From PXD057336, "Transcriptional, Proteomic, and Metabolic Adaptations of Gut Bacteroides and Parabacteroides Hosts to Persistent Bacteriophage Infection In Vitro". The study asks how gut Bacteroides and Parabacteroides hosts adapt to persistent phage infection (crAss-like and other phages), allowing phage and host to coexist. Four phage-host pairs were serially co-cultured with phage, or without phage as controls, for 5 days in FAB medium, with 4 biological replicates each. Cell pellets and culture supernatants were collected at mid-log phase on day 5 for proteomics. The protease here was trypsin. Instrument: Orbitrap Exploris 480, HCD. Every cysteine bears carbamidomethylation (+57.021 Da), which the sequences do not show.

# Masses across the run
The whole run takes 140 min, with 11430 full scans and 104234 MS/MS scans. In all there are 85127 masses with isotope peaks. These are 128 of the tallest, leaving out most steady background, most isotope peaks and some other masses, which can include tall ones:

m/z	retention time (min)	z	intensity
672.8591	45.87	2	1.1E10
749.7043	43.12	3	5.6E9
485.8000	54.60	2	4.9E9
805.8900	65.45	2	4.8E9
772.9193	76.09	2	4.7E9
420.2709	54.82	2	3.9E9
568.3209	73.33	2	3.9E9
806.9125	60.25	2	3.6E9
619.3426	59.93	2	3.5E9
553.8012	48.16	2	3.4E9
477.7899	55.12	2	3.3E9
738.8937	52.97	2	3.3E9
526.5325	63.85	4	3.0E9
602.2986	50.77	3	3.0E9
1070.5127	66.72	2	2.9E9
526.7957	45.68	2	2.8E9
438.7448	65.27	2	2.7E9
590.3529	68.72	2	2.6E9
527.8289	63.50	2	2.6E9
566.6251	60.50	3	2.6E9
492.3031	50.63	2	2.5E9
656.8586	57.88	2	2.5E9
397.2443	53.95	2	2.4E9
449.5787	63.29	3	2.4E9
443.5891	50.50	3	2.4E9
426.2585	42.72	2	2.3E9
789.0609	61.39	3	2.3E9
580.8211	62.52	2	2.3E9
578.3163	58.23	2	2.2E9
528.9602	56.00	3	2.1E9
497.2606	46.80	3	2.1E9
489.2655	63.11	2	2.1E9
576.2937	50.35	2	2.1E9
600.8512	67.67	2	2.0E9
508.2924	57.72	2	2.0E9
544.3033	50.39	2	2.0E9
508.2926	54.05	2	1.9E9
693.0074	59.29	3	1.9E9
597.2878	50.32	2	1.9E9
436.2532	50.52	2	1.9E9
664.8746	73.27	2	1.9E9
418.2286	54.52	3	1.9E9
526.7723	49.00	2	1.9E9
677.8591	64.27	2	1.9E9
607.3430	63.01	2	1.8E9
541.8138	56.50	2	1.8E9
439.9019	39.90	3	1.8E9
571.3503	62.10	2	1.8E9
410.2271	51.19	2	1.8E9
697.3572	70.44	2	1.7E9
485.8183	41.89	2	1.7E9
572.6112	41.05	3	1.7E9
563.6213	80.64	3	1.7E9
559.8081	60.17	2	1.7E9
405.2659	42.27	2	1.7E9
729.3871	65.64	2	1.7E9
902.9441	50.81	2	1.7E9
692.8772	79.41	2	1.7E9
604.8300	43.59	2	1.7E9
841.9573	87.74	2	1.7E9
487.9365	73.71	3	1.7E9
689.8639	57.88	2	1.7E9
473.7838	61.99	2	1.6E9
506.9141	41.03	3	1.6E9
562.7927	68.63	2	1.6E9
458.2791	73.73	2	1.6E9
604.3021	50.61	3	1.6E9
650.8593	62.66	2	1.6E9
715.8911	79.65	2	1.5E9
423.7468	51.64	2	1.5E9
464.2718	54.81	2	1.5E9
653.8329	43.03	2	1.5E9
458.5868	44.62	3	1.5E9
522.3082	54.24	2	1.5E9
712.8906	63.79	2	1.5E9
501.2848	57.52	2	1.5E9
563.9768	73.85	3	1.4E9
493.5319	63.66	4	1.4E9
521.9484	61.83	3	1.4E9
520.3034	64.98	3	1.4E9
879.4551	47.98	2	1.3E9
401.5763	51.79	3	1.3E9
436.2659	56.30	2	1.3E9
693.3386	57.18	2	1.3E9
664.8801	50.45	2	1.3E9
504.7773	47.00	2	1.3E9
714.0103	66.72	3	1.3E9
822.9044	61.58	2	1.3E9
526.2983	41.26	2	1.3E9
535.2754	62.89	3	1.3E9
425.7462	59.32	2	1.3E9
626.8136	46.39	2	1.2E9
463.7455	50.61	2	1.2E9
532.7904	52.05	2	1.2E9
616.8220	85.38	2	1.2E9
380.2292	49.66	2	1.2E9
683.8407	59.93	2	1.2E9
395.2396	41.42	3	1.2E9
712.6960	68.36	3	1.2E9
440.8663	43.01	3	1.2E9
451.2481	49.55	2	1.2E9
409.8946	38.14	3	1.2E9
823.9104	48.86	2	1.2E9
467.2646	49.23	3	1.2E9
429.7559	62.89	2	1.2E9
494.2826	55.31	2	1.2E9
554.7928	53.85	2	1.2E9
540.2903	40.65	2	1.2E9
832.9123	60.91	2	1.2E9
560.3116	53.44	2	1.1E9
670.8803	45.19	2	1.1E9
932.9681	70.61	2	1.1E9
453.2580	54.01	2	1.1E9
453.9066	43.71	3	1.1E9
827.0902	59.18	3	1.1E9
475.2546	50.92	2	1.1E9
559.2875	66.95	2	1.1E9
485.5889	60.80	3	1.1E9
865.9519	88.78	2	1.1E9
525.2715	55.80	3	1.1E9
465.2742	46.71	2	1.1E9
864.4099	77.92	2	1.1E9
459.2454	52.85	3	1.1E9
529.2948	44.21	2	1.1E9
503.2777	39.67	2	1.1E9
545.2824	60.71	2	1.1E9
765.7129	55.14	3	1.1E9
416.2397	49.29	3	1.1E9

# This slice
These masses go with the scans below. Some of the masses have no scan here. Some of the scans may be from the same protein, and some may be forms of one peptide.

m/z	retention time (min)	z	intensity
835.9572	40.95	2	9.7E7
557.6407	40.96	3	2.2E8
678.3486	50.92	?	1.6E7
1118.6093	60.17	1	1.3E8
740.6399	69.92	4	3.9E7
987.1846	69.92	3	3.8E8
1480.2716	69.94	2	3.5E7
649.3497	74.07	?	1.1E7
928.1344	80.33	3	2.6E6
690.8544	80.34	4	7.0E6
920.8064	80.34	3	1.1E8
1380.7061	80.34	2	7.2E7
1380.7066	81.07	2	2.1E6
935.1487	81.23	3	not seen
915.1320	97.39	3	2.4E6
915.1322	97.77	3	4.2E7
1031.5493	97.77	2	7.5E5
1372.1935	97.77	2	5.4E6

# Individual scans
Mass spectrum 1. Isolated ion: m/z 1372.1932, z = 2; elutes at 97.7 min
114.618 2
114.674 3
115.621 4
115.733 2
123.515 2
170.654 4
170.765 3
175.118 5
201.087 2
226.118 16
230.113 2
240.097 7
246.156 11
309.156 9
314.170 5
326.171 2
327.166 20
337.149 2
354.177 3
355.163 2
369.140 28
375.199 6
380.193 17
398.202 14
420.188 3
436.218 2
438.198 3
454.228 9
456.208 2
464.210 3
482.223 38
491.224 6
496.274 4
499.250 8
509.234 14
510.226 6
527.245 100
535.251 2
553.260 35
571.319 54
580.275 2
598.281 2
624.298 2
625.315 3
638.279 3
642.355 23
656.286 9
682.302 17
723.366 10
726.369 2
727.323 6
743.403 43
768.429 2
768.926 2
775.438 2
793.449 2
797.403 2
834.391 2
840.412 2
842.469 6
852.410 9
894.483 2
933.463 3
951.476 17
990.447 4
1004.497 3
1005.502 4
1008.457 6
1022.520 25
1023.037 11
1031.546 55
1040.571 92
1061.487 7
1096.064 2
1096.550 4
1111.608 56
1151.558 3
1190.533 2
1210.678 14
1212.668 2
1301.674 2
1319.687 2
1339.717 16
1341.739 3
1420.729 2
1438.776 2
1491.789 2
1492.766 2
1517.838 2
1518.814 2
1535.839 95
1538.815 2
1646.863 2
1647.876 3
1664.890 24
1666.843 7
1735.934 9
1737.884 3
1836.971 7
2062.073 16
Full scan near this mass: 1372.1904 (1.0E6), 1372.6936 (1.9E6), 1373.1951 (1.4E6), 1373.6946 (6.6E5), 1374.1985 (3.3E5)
Assigned peaks:
175.118  y1
201.087  AE internal
226.118  PQ internal
230.113  QT internal
240.097  b2
246.156  y2
309.156  PQT-18 internal
314.170  ELA internal
326.171  EPV internal
327.166  PQT internal
337.149  EPQ-18 internal
355.163  EPQ internal
369.140  b3
375.199  y3
398.202  PQTA internal
454.228  a4
456.208  EPQT internal
464.210  b4-18
482.223  b4
496.274  PVEVA internal
527.245  PQTAE internal
535.251  b5-18
553.260  b5
571.319  y5
624.298  PQTAEP internal
642.355  y6
682.302  b6
743.403  y7
768.429  y15(2+)
768.926  y15(2+) M+1
842.469  y8
990.447  b9-18
1008.457  b9
1023.037  y20-17(2+)
1031.546  y20(2+)
1040.571  y10
1061.487  b10-18
1096.064  y21(2+)
1111.608  y11
1190.533  b11-18
1210.678  y12
1339.717  y13
1438.776  y14
1517.838  y15-18
1518.814  y15-17
1535.839  y15
1646.863  y16-18
1647.876  y16-18 M+1
1664.890  y16
1836.971  y18
2062.073  y20
Top candidate: (-17.03)-QQELAEPQTAEPVEVAPTVTAPVEAR
Chance of being right: 0.99
Lower-ranked matches: none

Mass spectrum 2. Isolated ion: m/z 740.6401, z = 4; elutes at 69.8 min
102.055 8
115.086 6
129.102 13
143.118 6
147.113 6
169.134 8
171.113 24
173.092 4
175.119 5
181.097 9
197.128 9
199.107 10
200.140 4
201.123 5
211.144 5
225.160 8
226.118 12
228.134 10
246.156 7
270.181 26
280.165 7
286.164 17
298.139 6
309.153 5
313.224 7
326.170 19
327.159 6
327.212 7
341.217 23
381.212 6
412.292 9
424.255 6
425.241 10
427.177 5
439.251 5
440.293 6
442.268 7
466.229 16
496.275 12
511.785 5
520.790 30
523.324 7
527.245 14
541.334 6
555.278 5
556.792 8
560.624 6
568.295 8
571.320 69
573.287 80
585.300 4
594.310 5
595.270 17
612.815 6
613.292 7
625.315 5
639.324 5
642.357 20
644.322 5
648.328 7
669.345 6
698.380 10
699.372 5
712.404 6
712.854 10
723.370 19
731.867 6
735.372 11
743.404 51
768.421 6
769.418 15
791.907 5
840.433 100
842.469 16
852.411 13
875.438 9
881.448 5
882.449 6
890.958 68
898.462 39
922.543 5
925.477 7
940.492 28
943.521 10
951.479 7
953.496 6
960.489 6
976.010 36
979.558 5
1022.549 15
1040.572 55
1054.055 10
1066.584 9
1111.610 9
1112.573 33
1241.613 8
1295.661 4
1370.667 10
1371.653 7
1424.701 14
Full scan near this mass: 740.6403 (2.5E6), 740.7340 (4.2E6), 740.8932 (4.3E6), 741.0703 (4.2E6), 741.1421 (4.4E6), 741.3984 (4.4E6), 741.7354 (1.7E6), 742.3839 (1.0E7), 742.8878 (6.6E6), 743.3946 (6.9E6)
Compared with scan 1, this peptide measures about 216.16 Da heavier. Shared peaks include scan 1's y2, y5, y6, y7, y8, y10, y11 and y15(2+). Moved by the same mass: scan 1's b3 to 585.300 (b5 here), b4 to 698.380 (b6 here), b5 to 769.418 (b7 here), b6 to 898.462 (b8 here).
Assigned peaks:
102.055  Imm-E
175.119  y1
200.140  b2
246.156  y2
286.164  y5(2+)
298.139  AEP internal
326.170  EPV internal
425.241  PVEV internal
496.275  PVEVA internal
511.785  y10-18(2+)
520.790  y10(2+)
527.245  PQTAE internal
571.320  y5
585.300  b5
612.815  b11(2+)
639.324  b12-18(2+)
642.357  y6
648.328  b12(2+)
698.380  b6
712.854  b13(2+)
743.404  y7
768.421  y15(2+)
769.418  b7
842.469  y8
875.438  b16(2+)
898.462  b8
943.521  y9
951.479  b18-18(2+)
960.489  b18(2+)
1040.572  y10
1111.610  y11
1295.661  b12
1424.701  b13
Top candidate: AKQQELAEPQTAEPVEVAPTVTAPVEAR
Chance of being right: 0.99
Lower-ranked matches: none
Likely co-fragmented peptide: LGVAVTPLVEEPGDTQRPVDK [z=3] - y1 147.113, b2 171.113, b3 270.181, b4 341.217, b6 541.334, y10 1112.573, y11 1241.613

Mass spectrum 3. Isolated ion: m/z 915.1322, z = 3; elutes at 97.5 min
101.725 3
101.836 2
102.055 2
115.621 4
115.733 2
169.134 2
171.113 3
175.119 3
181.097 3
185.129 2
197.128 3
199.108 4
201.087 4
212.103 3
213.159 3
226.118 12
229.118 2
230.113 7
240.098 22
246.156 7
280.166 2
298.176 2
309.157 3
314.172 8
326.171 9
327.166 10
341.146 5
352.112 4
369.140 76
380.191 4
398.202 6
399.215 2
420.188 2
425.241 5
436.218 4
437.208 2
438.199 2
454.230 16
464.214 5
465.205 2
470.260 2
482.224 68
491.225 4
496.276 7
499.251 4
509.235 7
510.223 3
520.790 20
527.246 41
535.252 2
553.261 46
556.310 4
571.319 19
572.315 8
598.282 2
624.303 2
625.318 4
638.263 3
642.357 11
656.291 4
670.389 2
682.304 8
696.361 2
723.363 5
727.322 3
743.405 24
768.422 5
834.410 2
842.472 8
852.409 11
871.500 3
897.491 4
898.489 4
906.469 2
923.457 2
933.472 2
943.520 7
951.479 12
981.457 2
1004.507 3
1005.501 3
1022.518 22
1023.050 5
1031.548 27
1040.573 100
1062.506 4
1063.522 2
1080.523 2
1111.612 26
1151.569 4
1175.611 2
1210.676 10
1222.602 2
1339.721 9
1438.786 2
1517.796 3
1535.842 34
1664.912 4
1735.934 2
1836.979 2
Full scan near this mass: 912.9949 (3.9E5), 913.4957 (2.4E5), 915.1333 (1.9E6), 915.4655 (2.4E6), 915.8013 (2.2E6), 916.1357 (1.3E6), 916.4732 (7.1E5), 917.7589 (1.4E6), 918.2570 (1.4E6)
Same neutral mass as scan 1, at another charge and at about the same time. Shared peaks include scan 1's y11, y12, y13, y14, y15, y15(2+), y18 and y20(2+).
Assigned peaks:
102.055  Imm-E
169.134  PV-28 internal
171.113  VA internal
175.119  y1
181.097  PT-18 internal
185.129  LA internal
197.128  PV internal
199.108  PT internal
201.087  AE internal
212.103  a2
226.118  PQ internal
229.118  VE internal
230.113  QT internal
240.098  b2
246.156  y2
280.166  PTV-18 internal
298.176  PTV internal
309.157  PQT-18 internal
314.172  ELA internal
326.171  EPV internal
327.166  PQT internal
341.146  a3
352.112  b3-17
369.140  b3
398.202  PQTA internal
425.241  PVEV internal
454.230  a4
464.214  b4-18
470.260  PTVTA internal
482.224  b4
496.276  PVEVA internal
520.790  y10(2+)
527.246  PQTAE internal
535.252  b5-18
553.261  b5
556.310  y11(2+)
571.319  y5
642.357  y6
682.304  b6
743.405  y7
768.422  y15(2+)
842.472  y8
943.520  y9
1031.548  y20(2+)
1040.573  y10
1111.612  y11
1210.676  y12
1339.721  y13
1438.786  y14
1535.842  y15
1735.934  y17
1836.979  y18
Top candidate: (-17.03)-QQELAEPQTAEPVEVAPTVTAPVEAR
Chance of being right: 0.99
Lower-ranked matches: none

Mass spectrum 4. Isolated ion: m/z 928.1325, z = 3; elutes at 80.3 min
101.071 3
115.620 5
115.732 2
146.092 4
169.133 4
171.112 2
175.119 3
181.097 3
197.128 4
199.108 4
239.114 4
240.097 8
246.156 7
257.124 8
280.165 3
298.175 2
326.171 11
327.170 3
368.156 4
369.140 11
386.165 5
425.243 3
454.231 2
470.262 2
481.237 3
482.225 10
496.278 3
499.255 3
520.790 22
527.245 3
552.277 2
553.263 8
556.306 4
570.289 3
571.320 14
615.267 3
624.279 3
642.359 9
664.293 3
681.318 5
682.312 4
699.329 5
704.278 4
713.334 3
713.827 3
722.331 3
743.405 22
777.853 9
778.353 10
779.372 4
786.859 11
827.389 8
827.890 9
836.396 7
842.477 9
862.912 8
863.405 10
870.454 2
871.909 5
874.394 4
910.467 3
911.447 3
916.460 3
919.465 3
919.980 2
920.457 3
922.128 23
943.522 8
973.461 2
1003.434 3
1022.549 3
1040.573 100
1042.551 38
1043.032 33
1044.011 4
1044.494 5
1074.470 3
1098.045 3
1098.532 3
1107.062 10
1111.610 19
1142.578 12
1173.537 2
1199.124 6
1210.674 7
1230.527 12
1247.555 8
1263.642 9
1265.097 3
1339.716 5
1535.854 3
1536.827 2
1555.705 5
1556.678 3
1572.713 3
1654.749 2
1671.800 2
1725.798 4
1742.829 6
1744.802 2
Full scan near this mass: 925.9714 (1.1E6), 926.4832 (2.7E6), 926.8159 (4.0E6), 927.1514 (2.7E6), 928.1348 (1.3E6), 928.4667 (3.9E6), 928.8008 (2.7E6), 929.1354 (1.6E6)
Compared with scan 3, the neutral mass is about 39.00 Da heavier. Recurring here: scan 3's y9, y10, y10(2+), y11, y11(2+), y12, y13 and y15.
Assigned peaks:
101.071  a1
169.133  PV-28 internal
171.112  VA internal
175.119  y1
181.097  PT-18 internal
197.128  PV internal
199.108  PT internal
239.114  b2-18
240.097  b2-17
246.156  y2
257.124  b2
280.165  PTV-18 internal
298.175  PTV internal
326.171  PVE internal
368.156  b3-18
369.140  b3-17
386.165  b3
425.243  PVEV internal
470.262  PTVTA internal
481.237  b4-18
482.225  b4-17
496.278  PVEVA internal
499.255  b4
520.790  y10(2+)
552.277  b5-18
553.263  b5-17
556.306  y11(2+)
570.289  b5
571.320  y5
642.359  y6
681.318  b6-18
682.312  b6-17
699.329  b6
743.405  y7
842.477  y8
870.454  y17-18(2+)
922.128  p-18(3+)
943.522  y9
1022.549  y10-18
1040.573  y10
1042.551  y20(2+)
1098.045  y21-18(2+)
1098.532  y21-17(2+)
1107.062  y21(2+)
1111.610  y11
1142.578  y22(2+)
1199.124  y23(2+)
1210.674  y12
1230.527  b11-17
1247.555  b11
1263.642  y24(2+)
1339.716  y13
1535.854  y15
1555.705  b14-17
1572.713  b14
1654.749  b15-17
1671.800  b15
1725.798  b16-17
1742.829  b16
Top candidate: QQELAEPQTAEPVEVAPTVTAPVEAR + a sodium ion in place of a proton (+21.982 Da) (site open)
Chance of being right: 0.90
Lower-ranked matches: none

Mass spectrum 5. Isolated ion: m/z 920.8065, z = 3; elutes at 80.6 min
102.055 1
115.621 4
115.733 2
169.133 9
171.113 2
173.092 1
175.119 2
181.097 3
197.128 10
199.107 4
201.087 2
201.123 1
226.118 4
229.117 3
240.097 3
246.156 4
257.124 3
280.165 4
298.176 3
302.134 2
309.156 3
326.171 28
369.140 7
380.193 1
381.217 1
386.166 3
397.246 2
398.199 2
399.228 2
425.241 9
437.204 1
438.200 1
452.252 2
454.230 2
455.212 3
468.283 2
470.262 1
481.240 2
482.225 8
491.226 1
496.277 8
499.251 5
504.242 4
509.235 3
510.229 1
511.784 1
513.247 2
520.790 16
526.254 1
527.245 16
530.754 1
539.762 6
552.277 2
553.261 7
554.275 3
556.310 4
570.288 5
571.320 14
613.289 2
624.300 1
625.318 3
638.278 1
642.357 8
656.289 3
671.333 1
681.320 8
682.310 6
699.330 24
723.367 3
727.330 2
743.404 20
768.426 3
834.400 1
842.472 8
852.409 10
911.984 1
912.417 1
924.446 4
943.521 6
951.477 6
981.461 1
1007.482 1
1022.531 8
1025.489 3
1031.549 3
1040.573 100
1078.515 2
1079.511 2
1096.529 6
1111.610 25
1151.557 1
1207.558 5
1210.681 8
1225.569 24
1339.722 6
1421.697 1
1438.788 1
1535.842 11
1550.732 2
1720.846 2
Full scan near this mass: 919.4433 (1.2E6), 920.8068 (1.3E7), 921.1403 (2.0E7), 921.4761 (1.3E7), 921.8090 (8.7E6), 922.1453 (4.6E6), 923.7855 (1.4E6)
Relative to scan 3, the neutral mass is about 17.02 Da heavier. Shared peaks include that scan's y11, y11(2+), y12, y13, y14, y15, y15(2+) and y20(2+). Shifted by that mass: scan 3's b2 to 257.124, b3 to 386.166, b4 to 499.251, b5 to 570.288, b6 to 699.330.
Assigned peaks:
102.055  Imm-E
169.133  PV-28 internal
171.113  VA internal
173.092  TA internal
175.119  y1
181.097  PT-18 internal
197.128  PV internal
199.107  PT internal
201.087  AE internal
201.123  TV internal
226.118  PQ internal
229.117  VE internal
240.097  b2-17
246.156  y2
257.124  b2
280.165  PTV-18 internal
298.176  PTV internal
302.134  TAE internal
326.171  EPV internal
369.140  b3-17
386.166  b3
425.241  PVEV internal
455.212  EPVE internal
470.262  PTVTA internal
481.240  b4-18
482.225  b4-17
496.277  PVEVA internal
499.251  b4
511.784  y10-18(2+)
520.790  y10(2+)
527.245  PQTAE internal
552.277  b5-18
553.261  b5-17
556.310  y11(2+)
570.288  b5
571.320  y5
624.300  PQTAEP internal
642.357  y6
671.333  a6
681.320  b6-18
682.310  b6-17
699.330  b6
743.404  y7
768.426  y15(2+)
842.472  y8
924.446  b8
943.521  y9
1007.482  b9-18
1022.531  y20-18(2+)
1025.489  b9
1031.549  y20(2+)
1040.573  y10
1078.515  b10-18
1079.511  b10-18 M+1
1096.529  b10
1111.610  y11
1207.558  b11-18
1210.681  y12
1225.569  b11
1339.722  y13
1421.697  b13
1438.788  y14
1535.842  y15
1550.732  b14
1720.846  b16
Top candidate: QQELAEPQTAEPVEVAPTVTAPVEAR
Chance of being right: 0.99
Lower-ranked matches: none

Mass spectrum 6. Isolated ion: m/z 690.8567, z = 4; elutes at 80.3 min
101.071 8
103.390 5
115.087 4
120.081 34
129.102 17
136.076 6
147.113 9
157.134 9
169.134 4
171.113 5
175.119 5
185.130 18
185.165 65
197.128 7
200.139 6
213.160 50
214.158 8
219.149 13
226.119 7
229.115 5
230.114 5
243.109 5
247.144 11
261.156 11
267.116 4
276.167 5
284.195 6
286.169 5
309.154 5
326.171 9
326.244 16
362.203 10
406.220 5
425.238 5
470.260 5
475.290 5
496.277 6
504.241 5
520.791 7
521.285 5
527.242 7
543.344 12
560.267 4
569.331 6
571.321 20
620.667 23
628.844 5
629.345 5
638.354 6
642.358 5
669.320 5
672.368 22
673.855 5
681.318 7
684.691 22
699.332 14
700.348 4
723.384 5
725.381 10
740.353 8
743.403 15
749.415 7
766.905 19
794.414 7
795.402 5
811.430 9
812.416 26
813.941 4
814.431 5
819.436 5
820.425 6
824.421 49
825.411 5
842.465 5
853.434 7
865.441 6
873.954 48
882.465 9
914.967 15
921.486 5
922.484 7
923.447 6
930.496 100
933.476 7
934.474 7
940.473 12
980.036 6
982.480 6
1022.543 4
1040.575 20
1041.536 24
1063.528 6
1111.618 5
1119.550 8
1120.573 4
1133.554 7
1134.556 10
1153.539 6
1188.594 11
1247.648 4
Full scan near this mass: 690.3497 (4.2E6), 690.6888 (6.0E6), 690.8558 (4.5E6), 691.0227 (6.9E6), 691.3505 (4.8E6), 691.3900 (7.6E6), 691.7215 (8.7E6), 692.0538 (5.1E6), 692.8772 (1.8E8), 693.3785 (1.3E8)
Same neutral mass as scan 5, in a different charge state and at about the same time. Recurring here: scan 5's b6, y1, y5, y6, y7, y10, y10(2+) and y11.
Assigned peaks:
101.071  a1
175.119  y1
520.791  y10(2+)
571.321  y5
642.358  y6
681.318  b6-18
699.332  b6
743.403  y7
1040.575  y10
1111.618  y11
Top candidate: QQELAEPQTAEPVEVAPTVTAPVEAR
Chance of being right: 0.90
Lower-ranked matches: none
Likely co-fragmented peptide: LAVEGVNQAFTQSSYLTNK [z=3] - y1 147.113, b2 185.130, y2 261.156, b3 284.195, y3 362.203, b5 470.260, y4 475.290, b6 569.331, y5 638.354, y6 725.381, b8 811.430, y7 812.416, b9 882.465, y8 940.473, y10 1188.594

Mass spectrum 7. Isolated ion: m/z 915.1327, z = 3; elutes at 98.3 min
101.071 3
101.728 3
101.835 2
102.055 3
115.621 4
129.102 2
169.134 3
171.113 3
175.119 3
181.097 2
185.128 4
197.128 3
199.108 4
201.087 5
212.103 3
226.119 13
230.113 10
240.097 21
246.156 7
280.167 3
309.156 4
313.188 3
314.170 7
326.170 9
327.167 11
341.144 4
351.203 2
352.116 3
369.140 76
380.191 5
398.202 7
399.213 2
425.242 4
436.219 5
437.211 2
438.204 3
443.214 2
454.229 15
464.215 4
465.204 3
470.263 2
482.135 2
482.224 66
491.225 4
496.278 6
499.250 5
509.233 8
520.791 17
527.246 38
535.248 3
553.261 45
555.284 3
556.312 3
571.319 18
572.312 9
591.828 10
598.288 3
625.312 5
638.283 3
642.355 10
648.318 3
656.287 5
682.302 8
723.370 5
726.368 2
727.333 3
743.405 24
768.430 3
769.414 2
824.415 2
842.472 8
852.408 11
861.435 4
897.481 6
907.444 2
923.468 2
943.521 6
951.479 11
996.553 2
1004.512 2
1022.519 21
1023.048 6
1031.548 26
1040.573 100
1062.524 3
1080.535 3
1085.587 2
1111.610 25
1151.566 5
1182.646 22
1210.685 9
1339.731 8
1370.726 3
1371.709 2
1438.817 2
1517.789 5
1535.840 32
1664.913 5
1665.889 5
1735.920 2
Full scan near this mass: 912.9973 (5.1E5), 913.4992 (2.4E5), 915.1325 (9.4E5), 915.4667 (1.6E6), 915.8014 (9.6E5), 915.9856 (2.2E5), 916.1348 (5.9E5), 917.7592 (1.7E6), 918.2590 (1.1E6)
The same precursor as scan 3. Recurring here: that scan's y11, y11(2+), y12, y13, y15, y15(2+), y17 and y20(2+).
Assigned peaks:
101.071  Imm-Q
102.055  Imm-E
169.134  PV-28 internal
171.113  VA internal
175.119  y1
181.097  PT-18 internal
185.128  LA internal
197.128  PV internal
199.108  PT internal
201.087  AE internal
212.103  a2
226.119  PQ internal
230.113  QT internal
240.097  b2
246.156  y2
309.156  PQT-18 internal
314.170  ELA internal
326.170  EPV internal
327.167  PQT internal
341.144  a3
352.116  b3-17
369.140  b3
398.202  PQTA internal
425.242  PVEV internal
443.214  ELAE internal
454.229  a4
464.215  b4-18
470.263  PTVTA internal
482.224  b4
496.278  PVEVA internal
520.791  y10(2+)
527.246  PQTAE internal
535.248  b5-18
553.261  b5
556.312  y11(2+)
571.319  y5
642.355  y6
682.302  b6
743.405  y7
768.430  y15(2+)
842.472  y8
943.521  y9
1031.548  y20(2+)
1040.573  y10
1111.610  y11
1210.685  y12
1339.731  y13
1535.840  y15
1735.920  y17
Top candidate: (-17.03)-QQELAEPQTAEPVEVAPTVTAPVEAR
Chance of being right: 0.99
Lower-ranked matches: none

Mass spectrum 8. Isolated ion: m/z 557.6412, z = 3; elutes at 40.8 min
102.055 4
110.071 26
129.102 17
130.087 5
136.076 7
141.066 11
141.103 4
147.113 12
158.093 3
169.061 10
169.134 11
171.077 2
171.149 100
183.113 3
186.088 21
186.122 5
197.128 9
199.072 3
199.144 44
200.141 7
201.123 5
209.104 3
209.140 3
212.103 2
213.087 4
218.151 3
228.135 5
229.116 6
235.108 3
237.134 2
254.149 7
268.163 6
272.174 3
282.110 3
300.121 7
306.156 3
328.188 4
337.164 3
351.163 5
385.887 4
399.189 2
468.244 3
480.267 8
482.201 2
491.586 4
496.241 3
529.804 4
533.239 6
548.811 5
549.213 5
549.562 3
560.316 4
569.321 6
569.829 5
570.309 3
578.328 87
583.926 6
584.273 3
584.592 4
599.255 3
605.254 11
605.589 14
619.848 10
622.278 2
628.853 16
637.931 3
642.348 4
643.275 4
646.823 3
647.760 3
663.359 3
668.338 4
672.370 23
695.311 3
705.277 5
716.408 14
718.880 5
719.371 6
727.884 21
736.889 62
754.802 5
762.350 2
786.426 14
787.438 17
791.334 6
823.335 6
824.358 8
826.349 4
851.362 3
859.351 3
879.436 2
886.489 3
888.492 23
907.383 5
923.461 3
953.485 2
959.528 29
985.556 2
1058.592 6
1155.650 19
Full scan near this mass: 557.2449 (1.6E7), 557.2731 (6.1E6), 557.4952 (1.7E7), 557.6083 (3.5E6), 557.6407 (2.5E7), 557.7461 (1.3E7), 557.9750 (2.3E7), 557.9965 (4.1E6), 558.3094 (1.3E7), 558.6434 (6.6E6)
Assigned peaks:
102.055  Imm-E
129.102  y1-18
130.087  y1-17
147.113  y1
169.134  PV-28 internal
171.149  a2
197.128  PV internal
199.144  b2
228.135  AGV internal
328.188  b3
480.267  y9(2+)
529.804  y10(2+)
560.316  y4
569.321  y11-18(2+)
578.328  y11(2+)
619.848  y12-18(2+)
628.853  y12(2+)
663.359  y13-18(2+)
672.370  y13(2+)
716.408  y6
727.884  y14-18(2+)
736.889  y14(2+)
786.426  y15(2+)
787.438  y7
888.492  y8
959.528  y9
1058.592  y10
1155.650  y11
Top candidate: VVESTPVATAGVRQEK
Chance of being right: 0.99
Lower-ranked matches: none

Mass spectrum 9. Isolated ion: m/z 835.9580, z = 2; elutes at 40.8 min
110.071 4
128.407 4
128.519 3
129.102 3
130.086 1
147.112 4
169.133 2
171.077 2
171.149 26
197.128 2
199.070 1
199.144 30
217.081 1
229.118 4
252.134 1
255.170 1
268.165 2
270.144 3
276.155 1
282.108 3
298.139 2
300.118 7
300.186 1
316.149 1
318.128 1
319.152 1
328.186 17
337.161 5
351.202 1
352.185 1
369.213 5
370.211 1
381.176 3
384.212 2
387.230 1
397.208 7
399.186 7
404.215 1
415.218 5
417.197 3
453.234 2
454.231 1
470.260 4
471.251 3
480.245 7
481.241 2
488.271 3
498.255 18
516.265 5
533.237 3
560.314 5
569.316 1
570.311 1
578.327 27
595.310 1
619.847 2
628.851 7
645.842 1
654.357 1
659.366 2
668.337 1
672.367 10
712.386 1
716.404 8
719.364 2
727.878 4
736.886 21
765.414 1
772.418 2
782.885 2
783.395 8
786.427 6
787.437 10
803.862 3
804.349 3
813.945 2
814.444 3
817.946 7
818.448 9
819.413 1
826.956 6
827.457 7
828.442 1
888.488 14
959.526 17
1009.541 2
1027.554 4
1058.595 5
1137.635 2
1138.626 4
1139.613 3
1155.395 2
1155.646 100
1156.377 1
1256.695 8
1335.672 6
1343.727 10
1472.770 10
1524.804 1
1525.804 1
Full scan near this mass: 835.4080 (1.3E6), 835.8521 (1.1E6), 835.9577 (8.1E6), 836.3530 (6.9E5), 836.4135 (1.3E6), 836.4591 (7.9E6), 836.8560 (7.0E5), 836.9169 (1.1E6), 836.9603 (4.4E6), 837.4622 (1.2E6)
Same neutral mass as scan 8, at another charge and at about the same time. The peaks in common include scan 8's y9, y10, y11, y11(2+), y12(2+), y13(2+), y14(2+) and y15(2+).
Assigned peaks:
129.102  y1-18
130.086  y1-17
147.112  y1
169.133  PV-28 internal
171.149  a2
197.128  PV internal
199.070  ES-18 internal
199.144  b2
217.081  ES internal
229.118  VE internal
268.165  PVA internal
276.155  y2
298.139  VES-18 internal
300.118  EST-18 internal
316.149  VES internal
318.128  EST internal
328.186  b3
369.213  TPVA internal
397.208  b4-18
404.215  y3
415.218  b4
417.197  VEST internal
488.271  a5
498.255  b5-18
516.265  b5
560.314  y4
569.316  y11-18(2+)
578.327  y11(2+)
595.310  b6-18
619.847  y12-18(2+)
628.851  y12(2+)
672.367  y13(2+)
712.386  b7
716.404  y6
727.878  y14-18(2+)
736.886  y14(2+)
765.414  b8-18
786.427  y15(2+)
787.437  y7
826.956  p-18(2+)
827.457  p-18(2+) M+1
888.488  y8
959.526  y9
1058.595  y10
1137.635  y11-18
1138.626  y11-17
1155.646  y11
1256.695  y12
1343.727  y13
1472.770  y14
1524.804  b15
1525.804  b15 M+1
Top candidate: VVESTPVATAGVRQEK
Chance of being right: 0.99
Lower-ranked matches: none

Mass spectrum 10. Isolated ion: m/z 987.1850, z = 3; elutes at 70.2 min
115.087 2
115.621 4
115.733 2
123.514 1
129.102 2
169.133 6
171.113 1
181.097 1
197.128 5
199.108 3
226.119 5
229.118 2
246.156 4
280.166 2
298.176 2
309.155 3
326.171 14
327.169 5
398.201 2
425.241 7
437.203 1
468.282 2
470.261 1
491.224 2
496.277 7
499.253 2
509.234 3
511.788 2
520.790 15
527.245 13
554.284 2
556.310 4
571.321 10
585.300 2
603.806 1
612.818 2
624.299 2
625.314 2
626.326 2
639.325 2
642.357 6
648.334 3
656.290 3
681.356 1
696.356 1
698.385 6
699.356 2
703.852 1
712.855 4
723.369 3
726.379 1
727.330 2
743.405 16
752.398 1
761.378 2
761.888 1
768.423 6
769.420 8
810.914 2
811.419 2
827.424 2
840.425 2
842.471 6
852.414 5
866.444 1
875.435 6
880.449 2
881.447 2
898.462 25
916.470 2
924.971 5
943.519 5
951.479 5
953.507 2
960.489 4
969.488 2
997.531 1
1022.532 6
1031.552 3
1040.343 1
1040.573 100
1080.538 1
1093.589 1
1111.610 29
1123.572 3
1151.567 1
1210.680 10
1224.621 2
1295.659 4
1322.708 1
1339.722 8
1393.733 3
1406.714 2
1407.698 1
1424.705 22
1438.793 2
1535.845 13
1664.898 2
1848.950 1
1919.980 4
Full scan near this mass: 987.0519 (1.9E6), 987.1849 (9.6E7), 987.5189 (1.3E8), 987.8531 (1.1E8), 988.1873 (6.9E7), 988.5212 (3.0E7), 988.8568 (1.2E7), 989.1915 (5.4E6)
The same neutral mass as scan 2, at another charge and at about the same time. The peaks in common include that scan's y6, y7, y8, y9, y10, y10(2+), y11 and y15(2+).
Assigned peaks:
169.133  PV-28 internal
171.113  VA internal
181.097  PT-18 internal
197.128  PV internal
199.108  PT internal
226.119  PQ internal
229.118  VE internal
246.156  y2
280.166  PTV-18 internal
298.176  PTV internal
309.155  PQT-18 internal
326.171  EPV internal
327.169  PQT internal
398.201  PQTA internal
425.241  PVEV internal
470.261  PTVTA internal
496.277  PVEVA internal
499.253  QQEL internal
511.788  y10-18(2+)
520.790  y10(2+)
527.245  PQTAE internal
556.310  y11(2+)
571.321  y5
585.300  b5
603.806  b11-18(2+)
612.818  b11(2+)
624.299  PQTAEP internal
639.325  b12-18(2+)
642.357  y6
648.334  b12(2+)
681.356  b6-17
698.385  b6
703.852  b13-18(2+)
712.855  b13(2+)
726.379  y7-17
743.405  y7
752.398  b7-17
761.378  b14(2+)
768.423  y15(2+)
769.420  b7
810.914  b15(2+)
811.419  b15(2+) M+1
842.471  y8
875.435  b16(2+)
880.449  b8-18
898.462  b8
924.971  b17(2+)
943.519  y9
951.479  b18-18(2+)
960.489  b18(2+)
1022.532  y20-18(2+)
1031.552  y20(2+)
1040.573  y10
1111.610  y11
1123.572  b10
1210.680  y12
1224.621  b11
1295.659  b12
1339.722  y13
1424.705  b13
1438.793  y14
1535.845  y15
1664.898  y16
1848.950  b17
1919.980  b18
Top candidate: AKQQELAEPQTAEPVEVAPTVTAPVEAR
Chance of being right: 0.99
Lower-ranked matches: none

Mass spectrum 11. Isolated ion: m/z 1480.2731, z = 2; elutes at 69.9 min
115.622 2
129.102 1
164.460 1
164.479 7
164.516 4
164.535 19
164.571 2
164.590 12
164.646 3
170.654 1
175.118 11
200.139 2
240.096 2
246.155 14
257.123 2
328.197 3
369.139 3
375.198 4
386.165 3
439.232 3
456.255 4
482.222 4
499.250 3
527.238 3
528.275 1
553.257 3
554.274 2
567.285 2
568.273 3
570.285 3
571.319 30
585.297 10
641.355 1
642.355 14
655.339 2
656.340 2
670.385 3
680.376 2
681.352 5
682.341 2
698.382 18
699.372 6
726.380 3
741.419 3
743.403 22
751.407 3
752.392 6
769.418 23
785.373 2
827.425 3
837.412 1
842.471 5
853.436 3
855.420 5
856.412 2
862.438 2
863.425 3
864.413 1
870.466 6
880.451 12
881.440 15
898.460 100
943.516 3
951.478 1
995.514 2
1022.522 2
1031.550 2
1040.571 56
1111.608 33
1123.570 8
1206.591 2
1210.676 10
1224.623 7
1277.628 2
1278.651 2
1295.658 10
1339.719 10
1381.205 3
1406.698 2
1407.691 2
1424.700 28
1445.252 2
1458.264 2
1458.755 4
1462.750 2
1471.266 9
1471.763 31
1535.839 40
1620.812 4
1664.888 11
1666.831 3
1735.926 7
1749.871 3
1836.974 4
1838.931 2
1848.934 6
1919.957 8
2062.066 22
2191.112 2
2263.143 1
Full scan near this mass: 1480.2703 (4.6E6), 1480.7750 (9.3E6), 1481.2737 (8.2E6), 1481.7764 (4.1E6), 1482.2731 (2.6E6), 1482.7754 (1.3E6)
The same neutral mass as scan 2, at another charge and at about the same time. The peaks in common include scan 2's y2, y5, y6, y7, y8, y9, y10 and y11.
Assigned peaks:
175.118  y1
200.139  b2
246.155  y2
257.123  QQ internal
328.197  b3
375.198  y3
386.165  QQE internal
439.232  b4-17
456.255  b4
499.250  QQEL internal
567.285  b5-18
568.273  b5-17
571.319  y5
585.297  b5
642.355  y6
670.385  a6
680.376  b6-18
681.352  b6-17
698.382  b6
726.380  y7-17
741.419  a7
743.403  y7
751.407  b7-18
752.392  b7-17
769.418  b7
842.471  y8
870.466  a8
880.451  b8-18
881.440  b8-17
898.460  b8
943.516  y9
951.478  b18-18(2+)
995.514  b9
1031.550  y20(2+)
1040.571  y10
1111.608  y11
1123.570  b10
1210.676  y12
1224.623  b11
1295.658  b12
1339.719  y13
1406.698  b13-18
1407.691  b13-18 M+1
1424.700  b13
1471.266  p-18(2+)
1471.763  p-17(2+)
1535.839  y15
1620.812  b15
1664.888  y16
1735.926  y17
1749.871  b16
1836.974  y18
1848.934  b17
1919.957  b18
2062.066  y20
2191.112  y21
Top candidate: AKQQELAEPQTAEPVEVAPTVTAPVEAR
Chance of being right: 0.99
Lower-ranked matches: none

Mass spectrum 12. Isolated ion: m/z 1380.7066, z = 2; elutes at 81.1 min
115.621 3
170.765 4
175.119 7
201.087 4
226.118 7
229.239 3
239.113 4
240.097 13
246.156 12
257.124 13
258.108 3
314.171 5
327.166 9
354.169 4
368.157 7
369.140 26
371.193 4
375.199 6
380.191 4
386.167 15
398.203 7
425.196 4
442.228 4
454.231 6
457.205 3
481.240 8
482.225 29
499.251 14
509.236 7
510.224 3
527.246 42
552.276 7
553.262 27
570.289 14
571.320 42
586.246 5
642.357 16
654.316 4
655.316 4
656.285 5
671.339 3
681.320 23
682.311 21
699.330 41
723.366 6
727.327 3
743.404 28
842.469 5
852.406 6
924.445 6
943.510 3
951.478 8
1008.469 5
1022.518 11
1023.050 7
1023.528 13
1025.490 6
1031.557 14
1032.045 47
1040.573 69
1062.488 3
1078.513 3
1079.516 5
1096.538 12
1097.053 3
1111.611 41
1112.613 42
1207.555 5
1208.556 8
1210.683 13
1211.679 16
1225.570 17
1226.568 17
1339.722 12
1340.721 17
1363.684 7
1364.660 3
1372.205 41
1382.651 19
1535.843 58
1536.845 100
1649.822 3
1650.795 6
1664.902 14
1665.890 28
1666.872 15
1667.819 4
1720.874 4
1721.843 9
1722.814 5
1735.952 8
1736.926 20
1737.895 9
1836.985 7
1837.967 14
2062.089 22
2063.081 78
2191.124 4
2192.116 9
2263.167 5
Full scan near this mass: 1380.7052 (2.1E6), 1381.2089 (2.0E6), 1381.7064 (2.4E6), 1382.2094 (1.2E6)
The same neutral mass as scan 6, at another charge. The peaks in common include that scan's b6, y1, y5, y6, y7, y10 and y11.
Assigned peaks:
175.119  y1
201.087  AE internal
226.118  PQ internal
239.113  b2-18
240.097  b2-17
246.156  y2
257.124  b2
258.108  QE internal
314.171  ELA internal
327.166  PQT internal
368.157  b3-18
369.140  b3-17
371.193  QEL internal
375.199  y3
386.167  b3
398.203  PQTA internal
442.228  QELA internal
481.240  b4-18
482.225  b4-17
499.251  b4
527.246  PQTAE internal
552.276  b5-18
553.262  b5-17
570.289  b5
571.320  y5
642.357  y6
671.339  a6
681.320  b6-18
682.311  b6-17
699.330  b6
743.404  y7
842.469  y8
924.445  b8
1008.469  b9-17
1025.490  b9
1040.573  y10
1078.513  b10-18
1111.611  y11
1112.613  y11 M+1
1207.555  b11-18
1210.683  y12
1211.679  y12 M+1
1225.570  b11
1226.568  b11 M+1
1339.722  y13
1340.721  y13 M+1
1372.205  p-17(2+)
1535.843  y15
1536.845  y15 M+1
1836.985  y18
2062.089  y20
2191.124  y21
2192.116  y21 M+1
Top candidate: QQELAEPQTAEPVEVAPTVTAPVEAR
Chance of being right: 0.99
Lower-ranked matches: none

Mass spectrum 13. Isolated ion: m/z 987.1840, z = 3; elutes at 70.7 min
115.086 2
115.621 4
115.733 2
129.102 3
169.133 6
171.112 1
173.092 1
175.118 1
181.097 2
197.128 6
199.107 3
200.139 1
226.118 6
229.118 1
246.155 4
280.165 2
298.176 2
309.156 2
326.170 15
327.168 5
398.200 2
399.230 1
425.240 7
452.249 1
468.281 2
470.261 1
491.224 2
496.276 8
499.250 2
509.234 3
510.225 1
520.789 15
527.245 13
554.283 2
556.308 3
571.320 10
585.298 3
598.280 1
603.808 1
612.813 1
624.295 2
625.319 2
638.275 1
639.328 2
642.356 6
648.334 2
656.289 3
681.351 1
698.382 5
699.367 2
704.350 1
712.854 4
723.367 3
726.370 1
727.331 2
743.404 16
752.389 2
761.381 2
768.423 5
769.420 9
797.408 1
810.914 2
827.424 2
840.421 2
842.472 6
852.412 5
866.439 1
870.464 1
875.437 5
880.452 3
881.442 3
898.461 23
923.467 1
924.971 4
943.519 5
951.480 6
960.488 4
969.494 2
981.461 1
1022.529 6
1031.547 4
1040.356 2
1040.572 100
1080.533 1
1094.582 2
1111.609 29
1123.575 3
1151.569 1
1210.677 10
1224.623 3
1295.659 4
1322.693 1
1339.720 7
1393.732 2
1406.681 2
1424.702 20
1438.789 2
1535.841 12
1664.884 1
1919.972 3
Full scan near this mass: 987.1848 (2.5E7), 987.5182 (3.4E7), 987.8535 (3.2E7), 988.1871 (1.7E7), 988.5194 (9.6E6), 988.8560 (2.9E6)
The same neutral mass as scan 2, in a different charge state. Shared peaks include scan 2's y6, y7, y8, y9, y10, y10(2+), y11 and y15(2+).
Assigned peaks:
169.133  PV-28 internal
171.112  VA internal
173.092  TA internal
175.118  y1
181.097  PT-18 internal
197.128  PV internal
199.107  PT internal
200.139  b2
226.118  PQ internal
229.118  VE internal
246.155  y2
280.165  PTV-18 internal
298.176  PTV internal
309.156  PQT-18 internal
326.170  EPV internal
327.168  PQT internal
398.200  PQTA internal
425.240  PVEV internal
470.261  PTVTA internal
496.276  PVEVA internal
499.250  QQEL internal
520.789  y10(2+)
527.245  PQTAE internal
556.308  y11(2+)
571.320  y5
585.298  b5
603.808  b11-18(2+)
612.813  b11(2+)
624.295  PQTAEP internal
639.328  b12-18(2+)
642.356  y6
648.334  b12(2+)
681.351  b6-17
698.382  b6
712.854  b13(2+)
726.370  y7-17
743.404  y7
752.389  b7-17
761.381  b14(2+)
768.423  y15(2+)
769.420  b7
810.914  b15(2+)
842.472  y8
870.464  a8
875.437  b16(2+)
880.452  b8-18
881.442  b8-17
898.461  b8
924.971  b17(2+)
943.519  y9
951.480  b18-18(2+)
960.488  b18(2+)
1022.529  y20-18(2+)
1031.547  y20(2+)
1040.572  y10
1094.582  y11-17
1111.609  y11
1123.575  b10
1210.677  y12
1224.623  b11
1295.659  b12
1322.693  y13-17
1339.720  y13
1406.681  b13-18
1424.702  b13
1438.789  y14
1535.841  y15
1664.884  y16
1919.972  b18
Top candidate: AKQQELAEPQTAEPVEVAPTVTAPVEAR
Chance of being right: 0.99
Lower-ranked matches: none

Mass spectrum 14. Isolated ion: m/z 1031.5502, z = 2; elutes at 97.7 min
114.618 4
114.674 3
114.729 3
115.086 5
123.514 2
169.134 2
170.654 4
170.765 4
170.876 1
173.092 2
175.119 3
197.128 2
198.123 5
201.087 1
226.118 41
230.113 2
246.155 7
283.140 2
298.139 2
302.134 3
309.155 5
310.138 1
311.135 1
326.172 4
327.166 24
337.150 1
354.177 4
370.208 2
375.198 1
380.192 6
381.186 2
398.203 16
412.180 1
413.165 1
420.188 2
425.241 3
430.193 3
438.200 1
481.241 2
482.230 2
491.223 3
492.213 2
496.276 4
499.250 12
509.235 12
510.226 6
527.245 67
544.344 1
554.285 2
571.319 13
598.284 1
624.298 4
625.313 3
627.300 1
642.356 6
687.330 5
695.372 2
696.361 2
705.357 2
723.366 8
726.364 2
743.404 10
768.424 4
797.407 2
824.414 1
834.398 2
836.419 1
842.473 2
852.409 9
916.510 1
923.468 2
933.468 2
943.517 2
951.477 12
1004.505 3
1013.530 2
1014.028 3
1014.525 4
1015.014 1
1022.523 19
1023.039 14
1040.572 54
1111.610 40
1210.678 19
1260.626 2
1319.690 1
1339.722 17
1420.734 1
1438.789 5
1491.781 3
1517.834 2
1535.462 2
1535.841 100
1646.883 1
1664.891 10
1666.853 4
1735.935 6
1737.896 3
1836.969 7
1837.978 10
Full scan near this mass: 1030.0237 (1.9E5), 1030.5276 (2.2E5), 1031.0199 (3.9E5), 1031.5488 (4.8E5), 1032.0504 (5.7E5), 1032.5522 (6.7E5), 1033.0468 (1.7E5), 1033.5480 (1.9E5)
Relative to scan 5, the neutral mass is about 698.31 Da lighter. Shared peaks include that scan's y9, y10, y11, y12, y13, y14, y15 and y15(2+). Moved by the same mass: scan 5's b11 to 527.245 (b5 here), b14 to 852.409 (b8 here), b16 to 1022.523 (b10 here).
Assigned peaks:
169.134  PV-28 internal
173.092  TA internal
175.119  y1
197.128  PV internal
198.123  a2
201.087  AE internal
226.118  b2
230.113  QT internal
246.155  y2
298.139  AEP internal
302.134  TAE internal
309.155  b3-18
310.138  b3-17
326.172  EPV internal
327.166  b3
370.208  a4
375.198  y3
380.192  b4-18
398.203  b4
425.241  PVEV internal
430.193  QTAE internal
496.276  PVEVA internal
499.250  a5
509.235  b5-18
527.245  b5
571.319  y5
624.298  b6
642.356  y6
695.372  a7
705.357  b7-18
723.366  b7
743.404  y7
768.424  y15(2+)
824.414  a8
834.398  b8-18
842.473  y8
852.409  b8
933.468  b9-18
943.517  y9
951.477  b9
1004.505  b10-18
1022.523  b10
1023.039  p-17(2+)
1040.572  y10
1111.610  y11
1210.678  y12
1319.690  b13
1339.722  y13
1420.734  b14
1438.789  y14
1491.781  b15
1517.834  y15-18
1535.841  y15
1646.883  y16-18
1664.891  y16
1735.935  y17
1836.969  y18
1837.978  y18 M+1
Top candidate: PQTAEPVEVAPTVTAPVEAR
Chance of being right: 0.99
Lower-ranked matches: none

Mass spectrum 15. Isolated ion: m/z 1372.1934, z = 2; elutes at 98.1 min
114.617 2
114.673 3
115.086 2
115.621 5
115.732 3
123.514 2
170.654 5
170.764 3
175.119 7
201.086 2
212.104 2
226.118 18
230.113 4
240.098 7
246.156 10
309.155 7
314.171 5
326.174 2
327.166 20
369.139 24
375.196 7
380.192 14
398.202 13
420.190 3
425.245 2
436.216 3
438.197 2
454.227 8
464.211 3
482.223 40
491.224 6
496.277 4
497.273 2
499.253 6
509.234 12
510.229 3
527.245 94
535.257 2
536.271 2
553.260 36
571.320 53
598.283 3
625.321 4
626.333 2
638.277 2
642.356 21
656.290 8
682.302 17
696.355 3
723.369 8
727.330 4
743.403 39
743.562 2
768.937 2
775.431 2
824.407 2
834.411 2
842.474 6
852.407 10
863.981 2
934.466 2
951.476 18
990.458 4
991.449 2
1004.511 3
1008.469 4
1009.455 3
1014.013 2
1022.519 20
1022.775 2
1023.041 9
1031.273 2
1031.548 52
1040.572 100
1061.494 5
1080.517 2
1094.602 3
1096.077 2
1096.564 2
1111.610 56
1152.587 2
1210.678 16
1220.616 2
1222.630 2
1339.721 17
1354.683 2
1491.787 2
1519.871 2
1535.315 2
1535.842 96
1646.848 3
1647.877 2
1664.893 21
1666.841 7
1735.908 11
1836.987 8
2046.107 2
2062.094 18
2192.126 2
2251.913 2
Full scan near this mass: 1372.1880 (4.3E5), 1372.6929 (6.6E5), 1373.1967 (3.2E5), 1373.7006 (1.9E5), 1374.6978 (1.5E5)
The same precursor as scan 1 and at about the same time. The peaks in common include scan 1's y12, y13, y15, y16, y18, y20, y20(2+) and y21(2+).
Assigned peaks:
175.119  y1
201.086  AE internal
212.104  a2
226.118  PQ internal
230.113  QT internal
240.098  b2
246.156  y2
309.155  PQT-18 internal
314.171  ELA internal
327.166  PQT internal
369.139  b3
375.196  y3
398.202  PQTA internal
454.227  a4
464.211  b4-18
482.223  b4
496.277  PVEVA internal
527.245  PQTAE internal
535.257  b5-18
553.260  b5
571.320  y5
642.356  y6
682.302  b6
743.403  y7
842.474  y8
990.458  b9-18
1008.469  b9
1023.041  y20-17(2+)
1031.548  y20(2+)
1040.572  y10
1061.494  b10-18
1096.077  y21(2+)
1111.610  y11
1210.678  y12
1339.721  y13
1535.842  y15
1647.877  y16-17
1664.893  y16
1735.908  y17
1836.987  y18
2062.094  y20
Top candidate: (-17.03)-QQELAEPQTAEPVEVAPTVTAPVEAR
Chance of being right: 0.99
Lower-ranked matches: none

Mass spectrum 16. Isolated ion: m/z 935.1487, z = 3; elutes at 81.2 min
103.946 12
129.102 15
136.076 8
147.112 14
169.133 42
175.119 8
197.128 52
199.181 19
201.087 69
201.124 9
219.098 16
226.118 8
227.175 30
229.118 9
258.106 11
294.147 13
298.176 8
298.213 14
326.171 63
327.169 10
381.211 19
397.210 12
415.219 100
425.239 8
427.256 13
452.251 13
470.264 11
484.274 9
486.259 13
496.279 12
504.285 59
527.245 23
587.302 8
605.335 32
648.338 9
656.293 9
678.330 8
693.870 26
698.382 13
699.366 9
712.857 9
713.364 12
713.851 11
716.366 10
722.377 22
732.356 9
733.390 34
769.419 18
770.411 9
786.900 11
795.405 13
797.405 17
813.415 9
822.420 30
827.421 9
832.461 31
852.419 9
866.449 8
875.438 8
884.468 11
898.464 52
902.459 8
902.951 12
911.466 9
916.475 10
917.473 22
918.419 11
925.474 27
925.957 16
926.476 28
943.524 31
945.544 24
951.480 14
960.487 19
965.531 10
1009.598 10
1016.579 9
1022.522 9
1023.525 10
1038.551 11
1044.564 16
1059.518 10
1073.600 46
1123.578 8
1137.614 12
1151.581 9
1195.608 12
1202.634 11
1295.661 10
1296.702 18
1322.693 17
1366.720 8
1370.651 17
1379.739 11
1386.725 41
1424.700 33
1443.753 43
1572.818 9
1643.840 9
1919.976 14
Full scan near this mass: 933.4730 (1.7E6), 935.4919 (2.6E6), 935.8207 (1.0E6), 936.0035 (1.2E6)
Against scan 13, the neutral mass is about 156.11 Da lighter. The peaks in common include that scan's b10, b12, b12(2+), b13, b13(2+), b16(2+), b18 and b18(2+). Moved by the same mass: that scan's y5 to 415.219 (y4 here), y6 to 486.259 (y5 here), y7 to 587.302 (y6 here), y10 to 884.468 (y9 here), y15 to 1379.739 (y14 here).
Assigned peaks:
201.087  y2-18
219.098  y2
298.176  PTV internal
326.171  EPV internal
327.169  PQT internal
397.210  y4-18
415.219  y4
425.239  PVEV internal
470.264  PTVTA internal
486.259  y5
496.279  PVEVA internal
527.245  PQTAE internal
587.302  y6
648.338  b12(2+)
698.382  b6
712.857  b13(2+)
713.364  b13(2+) M+1
769.419  b7
866.449  y9-18
875.438  b16(2+)
884.468  y9
898.464  b8
911.466  y26(3+)
951.480  b18-18(2+)
960.487  b18(2+)
1123.578  b10
1295.661  b12
1366.720  y26(2+)
1379.739  y14
1424.700  b13
1919.976  b18
Top candidate: AKQQELAEPQTAEPVEVAPTVTAPVEA
Chance of being right: 0.99
Lower-ranked matches: none

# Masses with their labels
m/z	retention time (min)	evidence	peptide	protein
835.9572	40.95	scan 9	VVESTPVATAGVRQEK	SPOR domain-containing protein (A0A3E4ILP4)
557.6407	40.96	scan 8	VVESTPVATAGVRQEK	SPOR domain-containing protein (A0A3E4ILP4)
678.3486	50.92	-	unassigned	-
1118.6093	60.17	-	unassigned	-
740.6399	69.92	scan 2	AKQQELAEPQTAEPVEVAPTVTAPVEAR	SPOR domain-containing protein (A0A3E4ILP4)
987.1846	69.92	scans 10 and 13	AKQQELAEPQTAEPVEVAPTVTAPVEAR	SPOR domain-containing protein (A0A3E4ILP4)
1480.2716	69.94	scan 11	AKQQELAEPQTAEPVEVAPTVTAPVEAR	SPOR domain-containing protein (A0A3E4ILP4)
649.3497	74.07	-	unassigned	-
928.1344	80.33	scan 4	QQELAEPQTAEPVEVAPTVTAPVEAR with a sodium ion in place of a proton (+21.982 Da); the site is not settled	SPOR domain-containing protein (A0A3E4ILP4)
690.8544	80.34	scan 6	QQELAEPQTAEPVEVAPTVTAPVEAR	SPOR domain-containing protein (A0A3E4ILP4)
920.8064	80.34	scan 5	QQELAEPQTAEPVEVAPTVTAPVEAR	SPOR domain-containing protein (A0A3E4ILP4)
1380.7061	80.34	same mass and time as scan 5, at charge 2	QQELAEPQTAEPVEVAPTVTAPVEAR	SPOR domain-containing protein (A0A3E4ILP4)
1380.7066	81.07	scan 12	QQELAEPQTAEPVEVAPTVTAPVEAR	SPOR domain-containing protein (A0A3E4ILP4)
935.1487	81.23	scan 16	AKQQELAEPQTAEPVEVAPTVTAPVEA	SPOR domain-containing protein (A0A3E4ILP4)
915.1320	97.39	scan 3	(-17.03)-QQELAEPQTAEPVEVAPTVTAPVEAR	SPOR domain-containing protein (A0A3E4ILP4)
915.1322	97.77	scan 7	(-17.03)-QQELAEPQTAEPVEVAPTVTAPVEAR	SPOR domain-containing protein (A0A3E4ILP4)
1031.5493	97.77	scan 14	PQTAEPVEVAPTVTAPVEAR	SPOR domain-containing protein (A0A3E4ILP4)
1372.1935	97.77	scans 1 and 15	(-17.03)-QQELAEPQTAEPVEVAPTVTAPVEAR	SPOR domain-containing protein (A0A3E4ILP4)

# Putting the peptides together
- Scans 1, 2, 3, 4, 5, 6, 7, 8, 9, 10, 11, 12, 13, 14, 15 and 16: 5 peptides of SPOR domain-containing protein (DWX27_06445, A0A3E4ILP4, Bacteroides intestinalis). These scans cover residues 34-77 of its 168 residues.